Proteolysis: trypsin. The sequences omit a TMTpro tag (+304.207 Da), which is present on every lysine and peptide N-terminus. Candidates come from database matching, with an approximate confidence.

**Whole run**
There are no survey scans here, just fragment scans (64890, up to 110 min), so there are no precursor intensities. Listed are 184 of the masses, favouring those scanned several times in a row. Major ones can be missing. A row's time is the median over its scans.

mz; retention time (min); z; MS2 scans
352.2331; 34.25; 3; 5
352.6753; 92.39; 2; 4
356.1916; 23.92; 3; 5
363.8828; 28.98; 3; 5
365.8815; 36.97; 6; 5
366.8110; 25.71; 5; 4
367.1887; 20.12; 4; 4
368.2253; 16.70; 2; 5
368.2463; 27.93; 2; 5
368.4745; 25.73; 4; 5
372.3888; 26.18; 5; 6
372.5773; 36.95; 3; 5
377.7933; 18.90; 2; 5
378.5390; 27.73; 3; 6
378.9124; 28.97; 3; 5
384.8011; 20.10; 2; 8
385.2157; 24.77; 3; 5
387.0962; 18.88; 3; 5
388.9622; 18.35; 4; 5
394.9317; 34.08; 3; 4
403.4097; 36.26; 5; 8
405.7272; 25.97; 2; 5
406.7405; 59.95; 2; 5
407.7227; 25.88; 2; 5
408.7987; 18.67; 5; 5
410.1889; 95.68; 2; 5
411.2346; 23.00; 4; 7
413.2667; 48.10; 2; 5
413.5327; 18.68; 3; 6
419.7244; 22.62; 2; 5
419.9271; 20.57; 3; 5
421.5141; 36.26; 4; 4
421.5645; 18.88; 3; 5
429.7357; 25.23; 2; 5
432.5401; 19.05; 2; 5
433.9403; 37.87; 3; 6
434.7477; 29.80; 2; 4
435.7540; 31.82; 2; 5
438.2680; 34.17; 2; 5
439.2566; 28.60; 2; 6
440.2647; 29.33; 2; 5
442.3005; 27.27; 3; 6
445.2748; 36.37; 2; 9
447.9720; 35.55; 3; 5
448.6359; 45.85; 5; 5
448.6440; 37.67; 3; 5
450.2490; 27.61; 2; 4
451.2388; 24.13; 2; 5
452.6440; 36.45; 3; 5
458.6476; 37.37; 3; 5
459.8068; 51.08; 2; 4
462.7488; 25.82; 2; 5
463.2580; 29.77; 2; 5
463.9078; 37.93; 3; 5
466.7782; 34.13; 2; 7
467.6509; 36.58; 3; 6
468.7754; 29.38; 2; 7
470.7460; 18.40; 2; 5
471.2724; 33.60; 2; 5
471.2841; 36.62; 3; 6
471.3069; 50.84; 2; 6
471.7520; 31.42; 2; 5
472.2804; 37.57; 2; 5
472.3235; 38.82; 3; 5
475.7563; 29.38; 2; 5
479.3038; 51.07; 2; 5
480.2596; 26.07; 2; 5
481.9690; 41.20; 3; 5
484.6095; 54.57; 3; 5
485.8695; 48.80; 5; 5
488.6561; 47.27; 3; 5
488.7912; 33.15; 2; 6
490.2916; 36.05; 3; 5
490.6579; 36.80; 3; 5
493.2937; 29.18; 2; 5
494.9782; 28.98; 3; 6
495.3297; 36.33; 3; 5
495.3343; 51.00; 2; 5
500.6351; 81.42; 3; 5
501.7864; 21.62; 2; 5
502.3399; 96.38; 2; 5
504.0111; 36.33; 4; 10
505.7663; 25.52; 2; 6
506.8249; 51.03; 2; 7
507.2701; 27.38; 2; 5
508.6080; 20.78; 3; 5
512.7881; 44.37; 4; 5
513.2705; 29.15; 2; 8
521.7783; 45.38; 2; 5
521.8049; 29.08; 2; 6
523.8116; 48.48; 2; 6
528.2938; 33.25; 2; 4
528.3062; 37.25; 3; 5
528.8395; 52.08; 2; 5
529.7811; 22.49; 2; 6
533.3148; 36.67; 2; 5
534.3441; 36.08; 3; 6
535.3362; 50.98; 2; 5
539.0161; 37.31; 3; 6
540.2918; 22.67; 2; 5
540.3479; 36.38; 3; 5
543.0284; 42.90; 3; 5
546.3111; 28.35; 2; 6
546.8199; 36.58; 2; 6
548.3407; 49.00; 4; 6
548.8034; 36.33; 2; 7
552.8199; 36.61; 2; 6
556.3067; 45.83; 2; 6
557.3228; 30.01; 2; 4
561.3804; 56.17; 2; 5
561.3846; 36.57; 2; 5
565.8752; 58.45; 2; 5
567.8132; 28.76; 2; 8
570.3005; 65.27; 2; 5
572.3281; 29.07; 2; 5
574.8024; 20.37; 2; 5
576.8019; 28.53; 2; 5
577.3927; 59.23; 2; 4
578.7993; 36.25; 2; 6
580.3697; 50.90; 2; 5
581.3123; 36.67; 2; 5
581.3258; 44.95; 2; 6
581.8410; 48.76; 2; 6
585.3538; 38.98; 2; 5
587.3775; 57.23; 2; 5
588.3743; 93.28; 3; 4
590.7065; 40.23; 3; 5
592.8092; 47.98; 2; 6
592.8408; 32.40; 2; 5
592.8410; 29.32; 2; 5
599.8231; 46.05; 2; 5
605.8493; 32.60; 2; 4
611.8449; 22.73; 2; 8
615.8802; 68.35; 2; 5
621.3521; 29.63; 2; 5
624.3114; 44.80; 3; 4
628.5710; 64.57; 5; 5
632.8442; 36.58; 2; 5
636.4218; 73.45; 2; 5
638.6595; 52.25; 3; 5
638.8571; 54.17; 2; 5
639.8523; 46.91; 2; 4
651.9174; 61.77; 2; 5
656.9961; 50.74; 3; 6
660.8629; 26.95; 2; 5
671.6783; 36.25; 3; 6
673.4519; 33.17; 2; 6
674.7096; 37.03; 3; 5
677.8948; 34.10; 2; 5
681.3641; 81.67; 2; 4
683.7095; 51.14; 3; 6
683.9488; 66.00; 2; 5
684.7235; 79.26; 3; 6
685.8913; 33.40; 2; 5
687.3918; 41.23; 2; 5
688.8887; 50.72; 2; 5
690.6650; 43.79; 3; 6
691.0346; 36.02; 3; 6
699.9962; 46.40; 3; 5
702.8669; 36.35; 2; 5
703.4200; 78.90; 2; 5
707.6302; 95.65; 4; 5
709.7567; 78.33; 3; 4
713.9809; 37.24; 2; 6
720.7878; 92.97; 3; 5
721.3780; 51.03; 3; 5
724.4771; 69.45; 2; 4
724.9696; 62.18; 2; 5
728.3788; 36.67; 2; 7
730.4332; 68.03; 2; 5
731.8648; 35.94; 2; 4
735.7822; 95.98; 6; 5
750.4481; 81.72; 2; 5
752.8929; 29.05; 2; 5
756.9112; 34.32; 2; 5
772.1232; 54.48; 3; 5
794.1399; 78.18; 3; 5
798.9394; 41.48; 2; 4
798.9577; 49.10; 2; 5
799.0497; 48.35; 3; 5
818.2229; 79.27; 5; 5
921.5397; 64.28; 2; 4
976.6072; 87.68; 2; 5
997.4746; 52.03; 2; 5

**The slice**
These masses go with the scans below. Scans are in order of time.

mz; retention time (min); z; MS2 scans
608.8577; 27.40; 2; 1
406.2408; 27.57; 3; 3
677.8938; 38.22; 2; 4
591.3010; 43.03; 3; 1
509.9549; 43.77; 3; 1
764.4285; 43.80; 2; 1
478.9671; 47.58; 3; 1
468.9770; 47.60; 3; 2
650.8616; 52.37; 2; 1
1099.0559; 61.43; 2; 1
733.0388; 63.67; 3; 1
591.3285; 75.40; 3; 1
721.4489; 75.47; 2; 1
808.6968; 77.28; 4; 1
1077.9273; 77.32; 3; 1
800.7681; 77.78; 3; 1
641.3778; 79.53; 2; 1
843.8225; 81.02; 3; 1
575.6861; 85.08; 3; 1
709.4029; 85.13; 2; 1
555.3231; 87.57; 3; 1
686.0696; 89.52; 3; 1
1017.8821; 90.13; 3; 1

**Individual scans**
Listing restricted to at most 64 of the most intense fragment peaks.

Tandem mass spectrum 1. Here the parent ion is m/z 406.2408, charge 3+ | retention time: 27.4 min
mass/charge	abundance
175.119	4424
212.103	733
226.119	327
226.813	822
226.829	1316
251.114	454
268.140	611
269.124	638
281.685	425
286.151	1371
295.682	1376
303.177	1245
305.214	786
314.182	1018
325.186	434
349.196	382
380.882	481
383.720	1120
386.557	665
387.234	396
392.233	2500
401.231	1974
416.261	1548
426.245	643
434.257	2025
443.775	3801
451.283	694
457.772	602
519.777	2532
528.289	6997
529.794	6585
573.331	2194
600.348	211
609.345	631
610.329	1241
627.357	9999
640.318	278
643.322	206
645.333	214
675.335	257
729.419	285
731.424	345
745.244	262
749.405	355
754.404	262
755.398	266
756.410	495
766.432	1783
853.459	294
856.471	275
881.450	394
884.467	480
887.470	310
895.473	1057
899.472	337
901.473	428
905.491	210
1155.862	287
Match: ERPNIQR
Assignment confidence: 0.99
Marked peaks:
ion	m/z
y1+	175.119
int PN	212.103
y2-NH3+	286.151
b2++	295.682
y2+	303.177
tag ion	305.214
y5++	314.182
int PNI	325.186
y6-NH3++	383.720
y6++	392.233
b4++	401.231
y3+	416.261
b1+	434.257
b5++	457.772
b2-NH3+	573.331
y5-NH3+	610.329
y5+	627.357
y6-NH3+	766.432

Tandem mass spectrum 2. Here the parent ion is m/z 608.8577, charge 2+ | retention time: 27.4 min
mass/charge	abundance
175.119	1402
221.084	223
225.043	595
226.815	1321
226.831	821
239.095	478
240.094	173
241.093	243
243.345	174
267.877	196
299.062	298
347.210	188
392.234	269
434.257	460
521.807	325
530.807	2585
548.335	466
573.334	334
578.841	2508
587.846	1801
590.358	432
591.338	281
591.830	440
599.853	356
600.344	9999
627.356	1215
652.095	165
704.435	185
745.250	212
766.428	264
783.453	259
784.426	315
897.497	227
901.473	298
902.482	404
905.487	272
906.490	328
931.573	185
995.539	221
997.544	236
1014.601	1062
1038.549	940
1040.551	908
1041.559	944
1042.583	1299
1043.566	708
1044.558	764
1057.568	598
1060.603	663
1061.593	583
Match: ERPNIQR
Assignment confidence: 0.45
Marked peaks:
ion	m/z
y1+	175.119
y6++	392.234
b1+	434.257
b6++	521.807
b2-NH3+	573.334
b2+	590.358
precursor-H2O++	599.853
precursor-NH3++	600.344
y5+	627.356
y6-NH3+	766.428
y6+	783.453
b4-NH3+	784.426
b5-NH3+	897.497
a6+	1014.601
b6+	1042.583

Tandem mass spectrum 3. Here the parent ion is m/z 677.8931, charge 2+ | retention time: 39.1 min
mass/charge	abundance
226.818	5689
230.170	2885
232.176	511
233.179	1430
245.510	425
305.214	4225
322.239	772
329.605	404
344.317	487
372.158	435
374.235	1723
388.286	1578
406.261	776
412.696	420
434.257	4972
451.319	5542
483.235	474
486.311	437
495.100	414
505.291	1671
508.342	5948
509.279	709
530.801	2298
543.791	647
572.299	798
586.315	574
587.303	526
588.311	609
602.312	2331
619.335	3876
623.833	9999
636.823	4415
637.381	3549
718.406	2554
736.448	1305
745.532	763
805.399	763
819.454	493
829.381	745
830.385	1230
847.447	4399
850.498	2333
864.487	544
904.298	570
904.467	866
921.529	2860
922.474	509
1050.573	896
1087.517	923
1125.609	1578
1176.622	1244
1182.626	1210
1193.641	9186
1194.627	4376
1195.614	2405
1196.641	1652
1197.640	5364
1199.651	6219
Match: QGEVEGK
Assignment confidence: 0.50
Marked peaks:
ion	m/z
tag ion	305.214
y1+	451.319
y2+	508.342
b3-NH3+	602.312
b3+	619.335
y3+	637.381
b4+	718.406
y4+	736.448
a5+	819.454
b5+	847.447
b6+	904.467

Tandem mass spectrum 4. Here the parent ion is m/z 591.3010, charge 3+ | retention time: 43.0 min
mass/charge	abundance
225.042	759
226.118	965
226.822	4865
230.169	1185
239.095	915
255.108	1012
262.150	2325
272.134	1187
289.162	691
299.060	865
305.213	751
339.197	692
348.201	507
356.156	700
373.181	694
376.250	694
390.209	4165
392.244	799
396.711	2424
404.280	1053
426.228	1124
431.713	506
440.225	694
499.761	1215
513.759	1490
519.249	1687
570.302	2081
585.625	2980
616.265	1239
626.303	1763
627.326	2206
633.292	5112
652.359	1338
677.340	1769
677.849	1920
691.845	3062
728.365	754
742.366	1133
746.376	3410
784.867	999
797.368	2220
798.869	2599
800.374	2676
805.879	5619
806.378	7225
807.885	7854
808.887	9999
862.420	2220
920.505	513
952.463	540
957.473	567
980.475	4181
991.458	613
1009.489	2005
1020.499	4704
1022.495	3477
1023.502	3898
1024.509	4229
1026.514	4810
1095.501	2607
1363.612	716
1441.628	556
Match: SERDSFLNETNR
Assignment confidence: 0.99
Marked peaks:
ion	m/z
y2-NH3+	272.134
y2+	289.162
tag ion	305.213
b3++	339.197
y3-NH3+	373.181
y3+	390.209
b1+	392.244
b4++	396.711
b5-NH3++	431.713
b5++	440.225
b6++	513.759
y4+	519.249
b7++	570.302
precursor-NH3+++	585.625
y5-NH3+	616.265
y10++	626.303
b8++	627.326
y5+	633.292
b9++	691.845
y6-H2O+	728.365
b10++	742.366
y6+	746.376
b5-NH3+	862.420
y8+	980.475
b6-NH3+	1009.489
b6+	1026.514
y9+	1095.501
y11-NH3+	1363.612

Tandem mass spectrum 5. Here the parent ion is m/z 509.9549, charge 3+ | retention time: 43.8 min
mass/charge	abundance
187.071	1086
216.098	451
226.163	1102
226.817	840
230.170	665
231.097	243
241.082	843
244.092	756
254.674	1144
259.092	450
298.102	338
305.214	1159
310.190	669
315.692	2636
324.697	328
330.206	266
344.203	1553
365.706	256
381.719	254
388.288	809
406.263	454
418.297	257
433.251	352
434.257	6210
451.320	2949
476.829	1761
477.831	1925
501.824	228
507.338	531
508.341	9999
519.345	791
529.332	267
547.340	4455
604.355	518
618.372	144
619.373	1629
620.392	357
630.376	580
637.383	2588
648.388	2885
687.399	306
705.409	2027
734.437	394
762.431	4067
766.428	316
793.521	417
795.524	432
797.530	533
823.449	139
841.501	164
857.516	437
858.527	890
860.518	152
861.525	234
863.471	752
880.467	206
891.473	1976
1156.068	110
Match: EITGGEEGK
Assignment confidence: 0.99
Marked peaks:
ion	m/z
int GE	187.071
int TGG	216.098
y1++	226.163
int EE-CO	231.097
int EE-H2O	241.082
int GGE	244.092
y2++	254.674
int EE	259.092
tag ion	305.214
y3-H2O++	310.190
a1+	406.263
b1+	434.257
y1+	451.320
y2+	508.341
a2+	519.345
b2-H2O+	529.332
b2+	547.340
y3-H2O+	619.373
a3+	620.392
b3-H2O+	630.376
y3+	637.383
b3+	648.388
b4-H2O+	687.399
b4+	705.409
a5+	734.437
b5+	762.431
y4+	766.428
y5+	823.449
y6+	880.467
b6+	891.473

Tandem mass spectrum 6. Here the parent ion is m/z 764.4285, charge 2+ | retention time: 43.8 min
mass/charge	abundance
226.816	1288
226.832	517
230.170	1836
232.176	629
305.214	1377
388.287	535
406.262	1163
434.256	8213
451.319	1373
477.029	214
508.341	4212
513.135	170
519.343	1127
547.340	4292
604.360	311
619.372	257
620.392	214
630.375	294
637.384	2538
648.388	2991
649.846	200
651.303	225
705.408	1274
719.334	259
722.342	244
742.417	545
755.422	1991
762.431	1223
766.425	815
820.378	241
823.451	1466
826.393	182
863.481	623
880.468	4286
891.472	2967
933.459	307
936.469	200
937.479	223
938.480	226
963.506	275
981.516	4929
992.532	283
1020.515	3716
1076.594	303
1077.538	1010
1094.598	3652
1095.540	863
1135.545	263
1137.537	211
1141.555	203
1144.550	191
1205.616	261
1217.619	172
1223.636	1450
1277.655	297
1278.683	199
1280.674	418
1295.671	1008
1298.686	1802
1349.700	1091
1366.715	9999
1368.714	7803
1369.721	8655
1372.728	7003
Same neutral mass as scan 5, in a different charge state and at about the same time. Shared peaks include that scan's b5+, b6+, y1+, y2+, y3+, y4+, y5+ and y6+.
Match: EITGGEEGK
Assignment confidence: 0.99
Marked peaks:
ion	m/z
tag ion	305.214
a1+	406.262
b1+	434.256
y1+	451.319
y2+	508.341
a2+	519.343
b2+	547.340
y3-H2O+	619.372
a3+	620.392
b3-H2O+	630.375
y3+	637.384
b3+	648.388
b4+	705.408
precursor-H2O++	755.422
b5+	762.431
y4+	766.425
y5+	823.451
a6+	863.481
y6+	880.468
b6+	891.472
y7-H2O+	963.506
y7+	981.516
b7+	1020.515
y8-H2O+	1076.594
b8+	1077.538
y8+	1094.598

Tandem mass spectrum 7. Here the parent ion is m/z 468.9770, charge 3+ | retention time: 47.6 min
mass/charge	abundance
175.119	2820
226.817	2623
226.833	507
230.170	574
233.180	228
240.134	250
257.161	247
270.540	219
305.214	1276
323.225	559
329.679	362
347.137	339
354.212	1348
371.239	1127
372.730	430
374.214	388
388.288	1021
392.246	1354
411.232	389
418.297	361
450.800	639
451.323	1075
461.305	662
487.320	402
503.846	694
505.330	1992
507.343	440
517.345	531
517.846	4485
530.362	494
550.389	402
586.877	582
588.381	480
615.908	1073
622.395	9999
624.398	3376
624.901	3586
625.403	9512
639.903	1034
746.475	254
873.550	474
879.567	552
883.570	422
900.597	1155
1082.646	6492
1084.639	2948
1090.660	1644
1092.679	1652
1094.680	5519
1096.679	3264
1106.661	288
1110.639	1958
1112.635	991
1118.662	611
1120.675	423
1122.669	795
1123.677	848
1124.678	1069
Match: SLPKPVR
Assignment confidence: 0.90
Marked peaks:
ion	m/z
y1+	175.119
y2-NH3+	257.161
tag ion	305.214
y3-NH3+	354.212
y3+	371.239
b1+	392.246
y5++	450.800
b2-H2O+	487.320
b2+	505.330
y6++	507.343
b4++	517.846
b6++	615.908
y5-NH3+	883.570
y5+	900.597

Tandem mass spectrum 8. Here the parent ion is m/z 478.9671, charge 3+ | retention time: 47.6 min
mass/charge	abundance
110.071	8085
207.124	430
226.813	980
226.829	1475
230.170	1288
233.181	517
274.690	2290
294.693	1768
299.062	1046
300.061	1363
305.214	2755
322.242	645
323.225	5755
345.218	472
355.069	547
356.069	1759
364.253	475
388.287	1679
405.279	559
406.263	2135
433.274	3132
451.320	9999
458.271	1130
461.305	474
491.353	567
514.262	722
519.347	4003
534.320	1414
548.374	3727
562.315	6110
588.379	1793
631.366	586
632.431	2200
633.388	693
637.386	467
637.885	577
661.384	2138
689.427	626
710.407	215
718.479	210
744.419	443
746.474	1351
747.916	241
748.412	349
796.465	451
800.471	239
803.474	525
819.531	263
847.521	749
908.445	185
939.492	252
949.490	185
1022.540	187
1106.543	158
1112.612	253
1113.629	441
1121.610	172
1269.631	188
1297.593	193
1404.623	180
Match: TLINTHK
Assignment confidence: 0.99
Marked peaks:
ion	m/z
imm H	110.071
y2++	294.693
tag ion	305.214
y3++	345.218
b1+	406.263
y1+	451.320
a2+	491.353
b2+	519.347
y2+	588.379
b3+	632.431
y3+	689.427
a4+	718.479
b4+	746.474
y4+	803.474
a5+	819.531
b5+	847.521

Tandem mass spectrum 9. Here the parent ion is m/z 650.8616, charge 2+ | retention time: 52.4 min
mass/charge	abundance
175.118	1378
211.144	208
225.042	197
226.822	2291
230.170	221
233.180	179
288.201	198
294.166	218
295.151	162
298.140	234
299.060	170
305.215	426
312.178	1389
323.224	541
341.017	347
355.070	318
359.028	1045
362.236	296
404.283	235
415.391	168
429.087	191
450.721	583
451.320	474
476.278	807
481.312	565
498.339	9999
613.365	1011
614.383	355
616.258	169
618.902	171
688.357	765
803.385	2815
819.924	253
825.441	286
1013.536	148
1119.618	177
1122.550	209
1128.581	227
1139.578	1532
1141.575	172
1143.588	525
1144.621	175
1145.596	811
Match: GNPDDPLLR
Assignment confidence: 0.99
Marked peaks:
ion	m/z
y1+	175.118
int PL	211.144
y2+	288.201
tag ion	305.215
b1+	362.236
b2+	476.278
y4-NH3+	481.312
y4+	498.339
y5+	613.365
b4+	688.357
b5+	803.385
y7+	825.441

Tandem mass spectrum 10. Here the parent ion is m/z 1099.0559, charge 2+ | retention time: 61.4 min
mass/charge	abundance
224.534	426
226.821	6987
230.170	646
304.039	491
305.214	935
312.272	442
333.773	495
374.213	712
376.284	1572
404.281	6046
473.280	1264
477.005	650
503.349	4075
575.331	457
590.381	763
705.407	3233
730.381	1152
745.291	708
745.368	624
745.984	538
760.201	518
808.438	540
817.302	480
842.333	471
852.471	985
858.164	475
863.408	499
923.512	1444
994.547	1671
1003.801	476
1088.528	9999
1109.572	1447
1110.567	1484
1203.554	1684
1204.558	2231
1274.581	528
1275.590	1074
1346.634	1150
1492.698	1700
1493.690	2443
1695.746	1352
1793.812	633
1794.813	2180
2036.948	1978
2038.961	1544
Match: VVSDFAAN(+0.98)GATEQEVAAGR
Assignment confidence: 0.99
Marked peaks:
ion	m/z
tag ion	305.214
y4+	374.213
a1+	376.284
b1+	404.281
y5+	473.280
b2+	503.349
b3+	590.381
b4+	705.407
y7+	730.381
b5+	852.471
b6+	923.512
b7+	994.547
y11+	1088.528
b8+	1109.572
b8+ M+1	1110.567
y12+	1203.554
y12+ M+1	1204.558
y13+	1274.581
y15+	1492.698
y15+ M+1	1493.690
y18+	1793.812

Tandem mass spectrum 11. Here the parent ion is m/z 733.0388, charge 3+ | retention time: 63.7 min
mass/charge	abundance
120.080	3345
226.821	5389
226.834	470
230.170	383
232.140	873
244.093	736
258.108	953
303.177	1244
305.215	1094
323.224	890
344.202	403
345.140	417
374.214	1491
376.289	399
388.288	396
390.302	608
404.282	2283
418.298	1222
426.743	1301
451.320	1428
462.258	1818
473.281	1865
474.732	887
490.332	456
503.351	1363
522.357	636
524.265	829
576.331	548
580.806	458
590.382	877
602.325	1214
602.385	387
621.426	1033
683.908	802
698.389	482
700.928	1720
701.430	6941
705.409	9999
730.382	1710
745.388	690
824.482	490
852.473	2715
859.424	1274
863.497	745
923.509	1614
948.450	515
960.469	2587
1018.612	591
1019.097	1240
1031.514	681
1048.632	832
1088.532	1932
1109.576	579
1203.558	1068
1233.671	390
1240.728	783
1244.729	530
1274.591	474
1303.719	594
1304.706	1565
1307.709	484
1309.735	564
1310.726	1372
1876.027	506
The same neutral mass as scan 10, in a different charge state, but 2 min later. Shared peaks include that scan's b6+, b8+, y4+, y5+, y7+, y11+, y12+ and y13+.
Match: VVSDFAAN(+0.98)GATEQEVAAGR
Assignment confidence: 0.99
Marked peaks:
ion	m/z
imm F	120.080
y2+	232.140
int AN(+0.98)G	244.093
int EQ	258.108
y3+	303.177
tag ion	305.215
int N(+0.98)GAT	345.140
y4+	374.214
a1+	376.289
b1+	404.282
y5+	473.281
b2+	503.351
b3+	590.382
y6+	602.325
b4+	705.409
y7+	730.382
a5+	824.482
b5+	852.473
y8+	859.424
b6+	923.509
y9+	960.469
y10+	1031.514
y11+	1088.532
b8+	1109.576
y12+	1203.558
y13+	1274.591

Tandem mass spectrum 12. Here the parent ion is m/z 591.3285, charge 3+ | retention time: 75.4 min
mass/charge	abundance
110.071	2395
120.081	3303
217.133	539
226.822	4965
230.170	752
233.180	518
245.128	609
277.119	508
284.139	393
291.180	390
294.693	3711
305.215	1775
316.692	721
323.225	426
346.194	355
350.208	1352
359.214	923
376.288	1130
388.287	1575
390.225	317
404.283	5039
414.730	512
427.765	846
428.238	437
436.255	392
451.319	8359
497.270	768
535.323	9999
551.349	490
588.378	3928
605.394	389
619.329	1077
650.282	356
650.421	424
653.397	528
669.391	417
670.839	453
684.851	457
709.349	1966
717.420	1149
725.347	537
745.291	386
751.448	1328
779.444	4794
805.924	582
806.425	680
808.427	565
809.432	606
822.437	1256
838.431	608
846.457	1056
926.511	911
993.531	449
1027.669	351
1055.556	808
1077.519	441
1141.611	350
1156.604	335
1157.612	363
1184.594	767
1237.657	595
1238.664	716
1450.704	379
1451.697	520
Match: VMPFFEQ(+0.98)HK
Assignment confidence: 0.99
Marked peaks:
ion	m/z
imm H	110.071
imm F	120.081
int PF-CO	217.133
int PF	245.128
int FE	277.119
y2++	294.693
tag ion	305.215
y3++	359.214
a1+	376.288
b1+	404.283
y4-H2O++	414.730
y1+	451.319
y5++	497.270
b2+	535.323
y2+	588.378
y7++	619.329
int PFFEQ(+0.98)	650.282
y8++	684.851
y3+	717.420
a4+	751.448
b4+	779.444
y4+	846.457
b5+	926.511
y5+	993.531
b6+	1055.556
a7+	1156.604
a7+ M+1	1157.612
b7+	1184.594
y7+	1237.657
y7+ M+1	1238.664

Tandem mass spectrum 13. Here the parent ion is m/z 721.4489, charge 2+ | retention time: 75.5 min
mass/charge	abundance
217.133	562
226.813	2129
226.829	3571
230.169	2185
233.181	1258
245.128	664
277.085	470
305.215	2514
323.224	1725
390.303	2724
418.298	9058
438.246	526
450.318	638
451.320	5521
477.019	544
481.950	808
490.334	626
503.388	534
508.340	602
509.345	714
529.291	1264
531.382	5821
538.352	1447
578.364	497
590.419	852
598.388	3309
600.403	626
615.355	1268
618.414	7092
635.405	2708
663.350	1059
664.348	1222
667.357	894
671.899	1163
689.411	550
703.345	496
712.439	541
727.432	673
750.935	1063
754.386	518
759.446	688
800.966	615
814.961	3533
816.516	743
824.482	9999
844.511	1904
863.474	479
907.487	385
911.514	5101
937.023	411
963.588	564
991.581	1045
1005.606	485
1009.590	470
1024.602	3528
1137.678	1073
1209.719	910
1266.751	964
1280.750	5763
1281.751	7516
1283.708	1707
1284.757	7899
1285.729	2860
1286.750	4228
Match: LLSPEFK
Assignment confidence: 0.99
Marked peaks:
ion	m/z
tag ion	305.215
a1+	390.303
b1+	418.298
y1+	451.320
a2+	503.388
b2+	531.382
a3+	590.419
y2+	598.388
b3-H2O+	600.403
b3+	618.414
precursor-H2O++	712.439
y3+	727.432
a5+	816.516
y4+	824.482
b5+	844.511
y5+	911.514
a6+	963.588
b6+	991.581
y6+	1024.602

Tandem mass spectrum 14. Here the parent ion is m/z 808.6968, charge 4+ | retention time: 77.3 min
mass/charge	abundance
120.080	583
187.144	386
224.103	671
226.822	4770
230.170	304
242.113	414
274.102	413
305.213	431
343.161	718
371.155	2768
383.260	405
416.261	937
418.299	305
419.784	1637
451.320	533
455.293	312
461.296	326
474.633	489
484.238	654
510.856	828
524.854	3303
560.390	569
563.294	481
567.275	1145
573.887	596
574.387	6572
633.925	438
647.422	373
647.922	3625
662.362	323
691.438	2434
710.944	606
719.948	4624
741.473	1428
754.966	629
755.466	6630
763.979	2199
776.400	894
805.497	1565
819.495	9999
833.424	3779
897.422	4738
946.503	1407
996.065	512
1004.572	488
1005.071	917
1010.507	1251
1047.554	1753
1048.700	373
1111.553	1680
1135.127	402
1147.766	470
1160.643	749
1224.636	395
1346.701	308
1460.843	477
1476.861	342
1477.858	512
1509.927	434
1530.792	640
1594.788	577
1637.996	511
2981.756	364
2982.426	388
Match: TKPIVFSGAQPSGELTIGNYM(+15.99)GALR
Assignment confidence: 0.99
Marked peaks:
ion	m/z
imm F	120.080
int PSG-H2O	224.103
int PSG	242.113
int SGE	274.102
tag ion	305.213
int PSGE	371.155
y4+	416.261
b2++	419.784
int PSGEL	484.238
b4++	524.854
y5+	563.294
b5++	574.387
b6++	647.922
y6-CH4SO+	662.362
b7++	691.438
b8-H2O++	710.944
b8++	719.948
b9++	755.466
y7-CH4SO+	776.400
b10++	819.495
y8-CH4SO+	833.424
y8+	897.422
y9-CH4SO+	946.503
b14-NH3++	996.065
b14++	1004.572
b14++ M+1	1005.071
y9+	1010.507
y10-CH4SO+	1047.554
b4+	1048.700
y10+	1111.553
b5+	1147.766
y11-CH4SO+	1160.643
y11+	1224.636
y13-CH4SO+	1346.701
b9+	1509.927
y15-CH4SO+	1530.792
y15+	1594.788
b10+	1637.996

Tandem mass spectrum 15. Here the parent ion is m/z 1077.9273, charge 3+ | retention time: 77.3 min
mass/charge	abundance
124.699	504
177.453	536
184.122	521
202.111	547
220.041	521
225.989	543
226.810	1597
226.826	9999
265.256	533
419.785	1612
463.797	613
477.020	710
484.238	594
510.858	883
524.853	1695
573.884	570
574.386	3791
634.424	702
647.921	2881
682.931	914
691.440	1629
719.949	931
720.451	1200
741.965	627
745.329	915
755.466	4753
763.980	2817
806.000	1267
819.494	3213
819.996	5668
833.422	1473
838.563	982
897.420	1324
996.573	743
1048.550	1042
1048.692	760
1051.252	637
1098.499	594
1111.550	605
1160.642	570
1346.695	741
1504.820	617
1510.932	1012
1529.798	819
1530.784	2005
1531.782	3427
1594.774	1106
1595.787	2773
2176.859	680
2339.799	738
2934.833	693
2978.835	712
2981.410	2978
The same neutral mass as scan 14, in a different charge state and at about the same time. The peaks in common include that scan's b6++, b7++, b8++, b9++, b10++, y8+, y10+ and y15+.
Match: TKPIVFSGAQPSGELTIGNYM(+15.99)GALR
Assignment confidence: 0.90
Marked peaks:
ion	m/z
b2++	419.785
int PSGEL	484.238
b4++	524.853
b5++	574.386
b6++	647.921
b7-NH3++	682.931
b7++	691.440
b8++	719.949
b8++ M+1	720.451
b9++	755.466
b10++	819.494
b10++ M+1	819.996
y8-CH4SO+	833.422
b2+	838.563
y8+	897.420
b4+	1048.692
y10+	1111.550
y11-CH4SO+	1160.642
y13-CH4SO+	1346.695
y15-CH4SO+	1530.784
y15-CH4SO+ M+1	1531.782
y15+	1594.774

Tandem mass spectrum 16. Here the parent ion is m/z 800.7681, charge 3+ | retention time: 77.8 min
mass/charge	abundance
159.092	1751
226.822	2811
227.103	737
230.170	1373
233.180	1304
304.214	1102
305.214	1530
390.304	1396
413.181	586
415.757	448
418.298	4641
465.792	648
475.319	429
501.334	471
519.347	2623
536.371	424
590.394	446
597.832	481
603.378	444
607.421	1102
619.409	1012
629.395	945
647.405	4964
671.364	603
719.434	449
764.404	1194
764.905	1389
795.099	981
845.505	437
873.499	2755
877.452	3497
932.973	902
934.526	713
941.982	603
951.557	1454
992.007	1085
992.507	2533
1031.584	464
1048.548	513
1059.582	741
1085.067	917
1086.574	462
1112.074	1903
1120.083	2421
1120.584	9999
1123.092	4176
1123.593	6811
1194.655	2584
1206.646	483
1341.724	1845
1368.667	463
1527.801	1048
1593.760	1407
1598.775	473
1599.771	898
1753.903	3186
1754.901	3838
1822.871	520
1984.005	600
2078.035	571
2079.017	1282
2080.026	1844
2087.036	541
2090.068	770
Match: LTQPEWFGWSQEKR
Assignment confidence: 0.99
Marked peaks:
ion	m/z
imm W	159.092
int PE	227.103
y2++	304.214
tag ion	305.214
a1+	390.304
int PEW	413.181
b1+	418.298
b2-H2O+	501.334
b2+	519.347
y2-NH3+	590.394
y7++	597.832
y2+	607.421
a3+	619.409
b3-H2O+	629.395
b3+	647.405
y8++	671.364
y3-NH3+	719.434
y9++	764.404
y9++ M+1	764.905
precursor-NH3+++	795.099
a5+	845.505
b5+	873.499
y11++	877.452
y12-NH3++	932.973
y5-NH3+	934.526
y5+	951.557
y13++	992.007
y13++ M+1	992.507
a6+	1031.584
b6+	1059.582
y7+	1194.655
b7+	1206.646
y8+	1341.724
y9+	1527.801
y11+	1753.903
y11+ M+1	1754.901

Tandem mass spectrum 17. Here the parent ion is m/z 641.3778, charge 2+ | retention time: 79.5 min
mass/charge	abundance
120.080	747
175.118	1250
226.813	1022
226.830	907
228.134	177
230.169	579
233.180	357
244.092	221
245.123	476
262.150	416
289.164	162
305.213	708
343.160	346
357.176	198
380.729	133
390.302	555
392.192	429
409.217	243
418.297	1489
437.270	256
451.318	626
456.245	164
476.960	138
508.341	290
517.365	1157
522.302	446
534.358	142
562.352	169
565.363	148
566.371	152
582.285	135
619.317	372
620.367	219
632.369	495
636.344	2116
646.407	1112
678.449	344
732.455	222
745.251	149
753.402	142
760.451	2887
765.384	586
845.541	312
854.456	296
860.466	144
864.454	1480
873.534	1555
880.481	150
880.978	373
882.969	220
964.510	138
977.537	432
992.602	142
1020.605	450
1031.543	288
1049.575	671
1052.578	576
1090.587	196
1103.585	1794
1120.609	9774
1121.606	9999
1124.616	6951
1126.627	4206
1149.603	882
Match: LVENLFSR
Assignment confidence: 0.99
Marked peaks:
ion	m/z
imm F	120.080
y1+	175.118
y2-NH3+	245.123
y2+	262.150
tag ion	305.213
int VEN	343.160
int ENL	357.176
a1+	390.302
y3-NH3+	392.192
y3+	409.217
b1+	418.297
int VENL	456.245
b2+	517.365
y4+	522.302
y5-NH3+	619.317
precursor-H2O++	632.369
y5+	636.344
b3+	646.407
a4+	732.455
b4+	760.451
y6+	765.384
a5+	845.541
y7+	864.454
b5+	873.534
a6+	992.602
b6+	1020.605

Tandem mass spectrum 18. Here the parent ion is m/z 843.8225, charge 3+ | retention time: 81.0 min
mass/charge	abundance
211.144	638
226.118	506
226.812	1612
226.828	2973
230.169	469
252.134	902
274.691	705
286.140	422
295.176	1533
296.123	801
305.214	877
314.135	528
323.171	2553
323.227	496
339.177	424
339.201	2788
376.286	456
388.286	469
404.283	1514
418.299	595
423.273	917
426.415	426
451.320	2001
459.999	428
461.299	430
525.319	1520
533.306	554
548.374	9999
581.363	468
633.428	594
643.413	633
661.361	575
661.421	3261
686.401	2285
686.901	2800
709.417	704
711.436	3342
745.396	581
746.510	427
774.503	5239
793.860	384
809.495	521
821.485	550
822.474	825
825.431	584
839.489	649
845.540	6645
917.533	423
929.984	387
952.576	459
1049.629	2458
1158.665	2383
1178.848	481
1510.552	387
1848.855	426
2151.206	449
Match: VGSILAPSEPGPAPLQYPK
Assignment confidence: 0.99
Marked peaks:
ion	m/z
int PL	211.144
int GPA	226.118
int PGP	252.134
y2++	274.691
int PSE-H2O	296.123
tag ion	305.214
int PSE	314.135
int PGPA	323.171
int PLQ	339.201
a1+	376.286
b1+	404.283
y1+	451.320
b2+	461.299
y6++	525.319
int PGPAPL	533.306
y2+	548.374
a4+	633.428
b4-H2O+	643.413
b4+	661.421
y10++	686.401
y10++ M+1	686.901
y3+	711.436
a5+	746.510
b5+	774.503
y4-H2O+	821.485
y4-NH3+	822.474
y4+	839.489
b6+	845.540
y5+	952.576
y6+	1049.629
b9+	1158.665

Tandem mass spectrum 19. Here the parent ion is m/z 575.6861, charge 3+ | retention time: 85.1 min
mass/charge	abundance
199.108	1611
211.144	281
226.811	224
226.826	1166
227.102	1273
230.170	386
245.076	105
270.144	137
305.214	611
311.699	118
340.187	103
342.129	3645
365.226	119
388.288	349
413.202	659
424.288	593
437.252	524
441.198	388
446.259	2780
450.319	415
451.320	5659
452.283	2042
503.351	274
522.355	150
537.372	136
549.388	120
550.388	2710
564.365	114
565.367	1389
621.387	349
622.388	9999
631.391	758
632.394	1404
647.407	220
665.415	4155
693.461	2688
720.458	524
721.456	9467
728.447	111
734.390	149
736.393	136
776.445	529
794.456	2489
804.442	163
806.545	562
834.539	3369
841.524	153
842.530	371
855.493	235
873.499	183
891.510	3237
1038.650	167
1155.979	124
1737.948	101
Match: FLGVLPEDVK
Assignment confidence: 0.99
Marked peaks:
ion	m/z
int PE-CO	199.108
int LP	211.144
int PE	227.102
int ED	245.076
tag ion	305.214
int LPE	340.187
int PED	342.129
a1+	424.288
y5-H2O++	437.252
int PEDV	441.198
y5++	446.259
y1+	451.320
b1+	452.283
a2+	537.372
y2+	550.388
b2+	565.367
b3+	622.388
y3-H2O+	647.407
y3+	665.415
a4+	693.461
b4+	721.456
y4-H2O+	776.445
y4+	794.456
a5+	806.545
b5+	834.539
y5-H2O+	873.499
y5+	891.510

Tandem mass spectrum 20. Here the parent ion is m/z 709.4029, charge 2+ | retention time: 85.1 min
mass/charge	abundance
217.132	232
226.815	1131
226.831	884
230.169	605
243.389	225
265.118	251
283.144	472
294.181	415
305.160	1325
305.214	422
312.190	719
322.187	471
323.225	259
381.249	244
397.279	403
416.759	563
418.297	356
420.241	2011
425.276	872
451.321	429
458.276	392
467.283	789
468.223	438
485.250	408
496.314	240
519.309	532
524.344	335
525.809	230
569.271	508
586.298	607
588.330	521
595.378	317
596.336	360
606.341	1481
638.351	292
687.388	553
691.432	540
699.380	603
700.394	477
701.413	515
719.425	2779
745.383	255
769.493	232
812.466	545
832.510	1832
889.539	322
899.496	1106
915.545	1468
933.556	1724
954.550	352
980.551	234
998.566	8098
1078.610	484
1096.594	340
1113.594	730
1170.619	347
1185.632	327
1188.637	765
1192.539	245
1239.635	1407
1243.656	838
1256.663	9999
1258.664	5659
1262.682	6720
Match: DVSLLTYFR
Assignment confidence: 0.99
Marked peaks:
ion	m/z
int TY	265.118
y2-NH3+	305.160
tag ion	305.214
y2+	322.187
b1+	420.241
y3-NH3+	468.223
y3+	485.250
b2+	519.309
y4-NH3+	569.271
y4+	586.298
b3-H2O+	588.330
b3+	606.341
a4+	691.432
y5+	699.380
precursor-H2O++	700.394
b4-H2O+	701.413
b4+	719.425
y6+	812.466
b5+	832.510
y7+	899.496
b6-H2O+	915.545
b6+	933.556
y8-H2O+	980.551
y8+	998.566
b7-H2O+	1078.610

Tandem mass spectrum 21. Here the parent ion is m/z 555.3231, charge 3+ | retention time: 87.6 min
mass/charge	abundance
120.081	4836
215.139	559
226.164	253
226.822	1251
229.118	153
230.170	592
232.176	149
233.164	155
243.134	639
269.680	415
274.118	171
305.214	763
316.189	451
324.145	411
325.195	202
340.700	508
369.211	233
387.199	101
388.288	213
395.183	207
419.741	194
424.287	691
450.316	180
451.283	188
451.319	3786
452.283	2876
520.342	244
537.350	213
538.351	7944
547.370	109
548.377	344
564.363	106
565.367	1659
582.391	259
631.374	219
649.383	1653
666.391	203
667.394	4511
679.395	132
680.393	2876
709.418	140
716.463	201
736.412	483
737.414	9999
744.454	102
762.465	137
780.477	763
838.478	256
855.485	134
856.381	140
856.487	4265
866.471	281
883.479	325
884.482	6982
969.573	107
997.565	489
Match: FLDGFLESK
Assignment confidence: 0.99
Marked peaks:
ion	m/z
imm F	120.081
int LE-CO	215.139
y1++	226.164
int LD	229.118
int LE	243.134
y2++	269.680
tag ion	305.214
y3-H2O++	325.195
a1+	424.287
y1+	451.319
b1+	452.283
y2-H2O+	520.342
y2+	538.351
b2+	565.367
y3-H2O+	649.383
y3+	667.394
b3+	680.393
a4+	709.418
b4+	737.414
y4-H2O+	762.465
y4+	780.477
a5+	856.487
b5-H2O+	866.471
b5+	884.482
a6+	969.573
b6+	997.565

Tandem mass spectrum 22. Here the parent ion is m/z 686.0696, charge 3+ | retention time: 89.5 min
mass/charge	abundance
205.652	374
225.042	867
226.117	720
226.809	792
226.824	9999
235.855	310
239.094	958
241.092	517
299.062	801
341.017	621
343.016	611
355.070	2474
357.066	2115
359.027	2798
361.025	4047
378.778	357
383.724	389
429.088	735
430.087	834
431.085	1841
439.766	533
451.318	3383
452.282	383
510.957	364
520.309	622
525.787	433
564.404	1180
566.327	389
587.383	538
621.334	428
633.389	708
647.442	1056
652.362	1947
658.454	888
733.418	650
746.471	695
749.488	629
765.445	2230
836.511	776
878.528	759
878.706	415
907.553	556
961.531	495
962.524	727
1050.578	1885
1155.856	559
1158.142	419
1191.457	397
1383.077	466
Match: FAELLDGVASGQLK
Assignment confidence: 0.99
Marked peaks:
ion	m/z
y1+	451.318
b1+	452.282
y2+	564.404
b3+	652.362
y4+	749.488
b4+	765.445
y5+	836.511
b5+	878.528
y6+	907.553
b7+	1050.578

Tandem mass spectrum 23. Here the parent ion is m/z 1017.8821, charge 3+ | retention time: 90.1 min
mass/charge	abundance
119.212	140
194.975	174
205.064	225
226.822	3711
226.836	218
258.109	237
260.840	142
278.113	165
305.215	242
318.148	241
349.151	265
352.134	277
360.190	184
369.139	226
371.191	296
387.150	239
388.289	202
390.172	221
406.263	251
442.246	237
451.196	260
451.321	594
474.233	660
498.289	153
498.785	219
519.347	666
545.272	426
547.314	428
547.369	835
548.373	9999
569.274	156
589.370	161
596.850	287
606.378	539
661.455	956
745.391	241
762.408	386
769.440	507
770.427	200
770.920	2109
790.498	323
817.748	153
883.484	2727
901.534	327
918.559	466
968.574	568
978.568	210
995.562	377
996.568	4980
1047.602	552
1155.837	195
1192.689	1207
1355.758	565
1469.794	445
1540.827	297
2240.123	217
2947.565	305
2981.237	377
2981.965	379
Match: TISYNLPVYNAFGM(+15.99)IEQEIPK
Assignment confidence: 0.99
Marked peaks:
ion	m/z
int GM(+15.99)	205.064
int EQ	258.109
int YN	278.113
tag ion	305.215
int GM(+15.99)I	318.148
int YNA	349.151
int FGM(+15.99)	352.134
int PVY	360.190
int EQE-H2O	369.139
int IEQ	371.191
int EQE	387.150
int M(+15.99)IE	390.172
b1+	406.263
y1+	451.321
int PVYN	474.233
b2+	519.347
int PVYNA	545.272
y2+	548.373
b3+	606.378
y3+	661.455
b4+	769.440
y4+	790.498
b5+	883.484
y5-NH3+	901.534
y5+	918.559
a6+	968.574
b6-H2O+	978.568
b6+	996.568
y6+	1047.602
b8+	1192.689
b9+	1355.758
b10+	1469.794
b11+	1540.827

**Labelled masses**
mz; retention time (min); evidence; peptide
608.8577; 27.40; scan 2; ERPNIQR (only a guess)
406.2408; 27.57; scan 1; ERPNIQR
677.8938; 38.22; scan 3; QGEVEGK (uncertain)
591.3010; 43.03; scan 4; SERDSFLNETNR
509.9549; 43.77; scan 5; EITGGEEGK
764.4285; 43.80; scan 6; EITGGEEGK
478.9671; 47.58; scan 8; TLINTHK
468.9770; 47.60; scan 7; SLPKPVR
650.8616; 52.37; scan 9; GNPDDPLLR
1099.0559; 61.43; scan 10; VVSDFAAN(+0.98)GATEQEVAAGR
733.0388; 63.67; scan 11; VVSDFAAN(+0.98)GATEQEVAAGR
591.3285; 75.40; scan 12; VMPFFEQ(+0.98)HK
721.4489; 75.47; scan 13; LLSPEFK
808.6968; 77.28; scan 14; TKPIVFSGAQPSGELTIGNYM(+15.99)GALR
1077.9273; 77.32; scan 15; TKPIVFSGAQPSGELTIGNYM(+15.99)GALR
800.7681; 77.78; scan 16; LTQPEWFGWSQEKR
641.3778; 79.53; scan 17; LVENLFSR
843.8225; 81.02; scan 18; VGSILAPSEPGPAPLQYPK
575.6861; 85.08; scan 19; FLGVLPEDVK
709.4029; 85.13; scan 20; DVSLLTYFR
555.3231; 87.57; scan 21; FLDGFLESK
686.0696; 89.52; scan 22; FAELLDGVASGQLK
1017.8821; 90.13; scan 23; TISYNLPVYNAFGM(+15.99)IEQEIPK